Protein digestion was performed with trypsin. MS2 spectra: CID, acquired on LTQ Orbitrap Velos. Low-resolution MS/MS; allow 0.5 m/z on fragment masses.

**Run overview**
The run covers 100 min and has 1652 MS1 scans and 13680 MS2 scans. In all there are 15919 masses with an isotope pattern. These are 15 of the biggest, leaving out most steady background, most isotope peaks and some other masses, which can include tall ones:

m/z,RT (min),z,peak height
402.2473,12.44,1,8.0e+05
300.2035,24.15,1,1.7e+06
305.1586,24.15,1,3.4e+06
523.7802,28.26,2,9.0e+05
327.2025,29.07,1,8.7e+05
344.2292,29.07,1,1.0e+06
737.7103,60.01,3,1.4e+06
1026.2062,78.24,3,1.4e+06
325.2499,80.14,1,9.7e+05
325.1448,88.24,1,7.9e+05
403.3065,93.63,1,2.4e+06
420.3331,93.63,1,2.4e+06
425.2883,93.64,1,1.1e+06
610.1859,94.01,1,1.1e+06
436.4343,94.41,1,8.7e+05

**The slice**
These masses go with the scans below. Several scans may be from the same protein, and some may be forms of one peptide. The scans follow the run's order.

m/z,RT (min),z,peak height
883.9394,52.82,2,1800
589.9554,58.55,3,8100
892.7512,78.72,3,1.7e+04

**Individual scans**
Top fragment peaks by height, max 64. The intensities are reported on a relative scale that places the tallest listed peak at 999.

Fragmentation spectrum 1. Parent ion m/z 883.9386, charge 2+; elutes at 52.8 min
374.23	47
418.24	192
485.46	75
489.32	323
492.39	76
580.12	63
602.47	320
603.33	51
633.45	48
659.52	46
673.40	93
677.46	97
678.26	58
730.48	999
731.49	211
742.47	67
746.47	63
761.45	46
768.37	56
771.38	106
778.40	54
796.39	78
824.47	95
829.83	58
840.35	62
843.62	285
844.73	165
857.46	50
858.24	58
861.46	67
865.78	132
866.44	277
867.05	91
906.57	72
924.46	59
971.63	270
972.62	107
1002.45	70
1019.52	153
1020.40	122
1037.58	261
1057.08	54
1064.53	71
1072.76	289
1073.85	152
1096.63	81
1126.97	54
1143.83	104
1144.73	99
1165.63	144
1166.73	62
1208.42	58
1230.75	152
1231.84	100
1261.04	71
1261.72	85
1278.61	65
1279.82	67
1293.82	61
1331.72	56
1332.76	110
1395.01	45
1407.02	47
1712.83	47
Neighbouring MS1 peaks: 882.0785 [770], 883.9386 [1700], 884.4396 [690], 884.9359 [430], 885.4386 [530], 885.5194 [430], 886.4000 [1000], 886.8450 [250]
Suggested sequence: NGSDYSATQIGALAGVSR
How sure: secure, 99%
Annotation:
| m/z | ion |
|---|---|
| 374.23 | b4 |
| 418.24 | y4 |
| 489.32 | y5 |
| 602.47 | y6 |
| 603.33 | y6 iso1 |
| 673.40 | y7 |
| 677.46 | b7-H2O |
| 730.48 | y8 |
| 731.49 | y8 iso1 |
| 768.37 | a8 |
| 778.40 | b8-H2O |
| 796.39 | b8 |
| 843.62 | y9 |
| 844.73 | y9 iso1 |
| 906.57 | b9-H2O |
| 924.46 | b9 |
| 971.63 | y10 |
| 972.62 | y10 iso1 |
| 1019.52 | b10-H2O |
| 1020.40 | b10-H2O iso1 |
| 1037.58 | b10 |
| 1072.76 | y11 |
| 1073.85 | y11 iso1 |
| 1143.83 | y12 |
| 1165.63 | b12 |
| 1166.73 | b12 iso1 |
| 1230.75 | y13 |
| 1231.84 | y13 iso1 |
| 1261.72 | b13-NH3 |
| 1278.61 | b13 |
| 1331.72 | b14-H2O |
| 1332.76 | b14-NH3 |

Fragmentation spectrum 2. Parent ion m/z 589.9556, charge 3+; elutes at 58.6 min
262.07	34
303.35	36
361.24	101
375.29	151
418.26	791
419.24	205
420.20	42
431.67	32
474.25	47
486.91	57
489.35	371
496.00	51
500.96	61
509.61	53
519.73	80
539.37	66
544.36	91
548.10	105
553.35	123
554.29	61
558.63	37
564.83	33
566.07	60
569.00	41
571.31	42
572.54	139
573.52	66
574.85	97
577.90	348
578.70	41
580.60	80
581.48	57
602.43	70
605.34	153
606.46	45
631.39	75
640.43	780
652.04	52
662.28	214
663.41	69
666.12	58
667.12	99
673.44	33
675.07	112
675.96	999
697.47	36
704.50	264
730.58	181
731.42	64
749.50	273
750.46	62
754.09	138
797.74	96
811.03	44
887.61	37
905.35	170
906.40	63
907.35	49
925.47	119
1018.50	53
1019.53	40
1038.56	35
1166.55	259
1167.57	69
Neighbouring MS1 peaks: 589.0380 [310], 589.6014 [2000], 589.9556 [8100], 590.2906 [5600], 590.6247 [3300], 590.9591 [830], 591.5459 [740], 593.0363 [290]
Compared with scan 1, this peptide measures about 0.98 Da heavier. Shared peaks include that scan's y4, y5, y6, y7 and y8.
Suggested sequence: N(deam)GSDYSATQIGALAGVSR
How sure: probable, 95%
Annotation:
| m/z | ion |
|---|---|
| 361.24 | y3 |
| 375.29 | b4 |
| 418.26 | y4 |
| 419.24 | y4 iso1 |
| 489.35 | y5 |
| 519.73 | b10++ |
| 572.54 | y12++ |
| 574.85 | b12-H2O++ |
| 602.43 | y6 |
| 640.43 | b13++ |
| 667.12 | b14-H2O++ |
| 673.44 | y7 |
| 675.96 | b14++ |
| 697.47 | y14++ |
| 704.50 | b15++ |
| 730.58 | y8 |
| 731.42 | y8 iso1 |
| 754.09 | b16++ |
| 797.74 | b17++ |
| 925.47 | b9 |
| 1038.56 | b10 |
| 1166.55 | b12 |
| 1167.57 | b12 iso1 |

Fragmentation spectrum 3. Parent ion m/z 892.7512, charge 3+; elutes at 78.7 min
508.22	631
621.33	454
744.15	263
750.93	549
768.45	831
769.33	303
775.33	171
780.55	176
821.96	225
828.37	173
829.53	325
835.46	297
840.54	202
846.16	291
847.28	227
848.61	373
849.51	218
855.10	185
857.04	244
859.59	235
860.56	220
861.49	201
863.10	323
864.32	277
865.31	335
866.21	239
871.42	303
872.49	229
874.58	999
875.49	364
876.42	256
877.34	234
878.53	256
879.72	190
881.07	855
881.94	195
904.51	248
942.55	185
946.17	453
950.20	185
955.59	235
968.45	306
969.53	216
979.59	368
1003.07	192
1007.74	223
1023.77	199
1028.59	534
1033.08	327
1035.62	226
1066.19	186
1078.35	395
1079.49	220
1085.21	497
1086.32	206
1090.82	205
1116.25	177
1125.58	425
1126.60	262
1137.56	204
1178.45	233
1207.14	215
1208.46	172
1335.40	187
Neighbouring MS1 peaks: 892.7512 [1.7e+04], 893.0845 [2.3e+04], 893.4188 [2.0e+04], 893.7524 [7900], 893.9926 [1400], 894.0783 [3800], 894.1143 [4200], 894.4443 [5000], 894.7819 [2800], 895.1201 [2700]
Suggested sequence: ALAFFNDEAVEQDEESLFLWM(ox)R
How sure: probable, 85%
Annotation:
| m/z | ion |
|---|---|
| 508.22 | y3 |
| 621.33 | y4 |
| 768.45 | y5 |
| 769.33 | y5 iso1 |
| 855.10 | b15++ |
| 946.17 | b17-H2O++ |
| 968.45 | y7 |
| 969.53 | y7 iso1 |
| 979.59 | b9 |
| 1028.59 | b18++ |
| 1078.35 | b10 |
| 1079.49 | b10 iso1 |
| 1085.21 | b19++ |
| 1137.56 | y18++ |

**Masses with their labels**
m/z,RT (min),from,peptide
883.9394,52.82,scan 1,NGSDYSATQIGALAGVSR
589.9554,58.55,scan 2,N(deam)GSDYSATQIGALAGVSR
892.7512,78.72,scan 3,ALAFFNDEAVEQDEESLFLWM(ox)R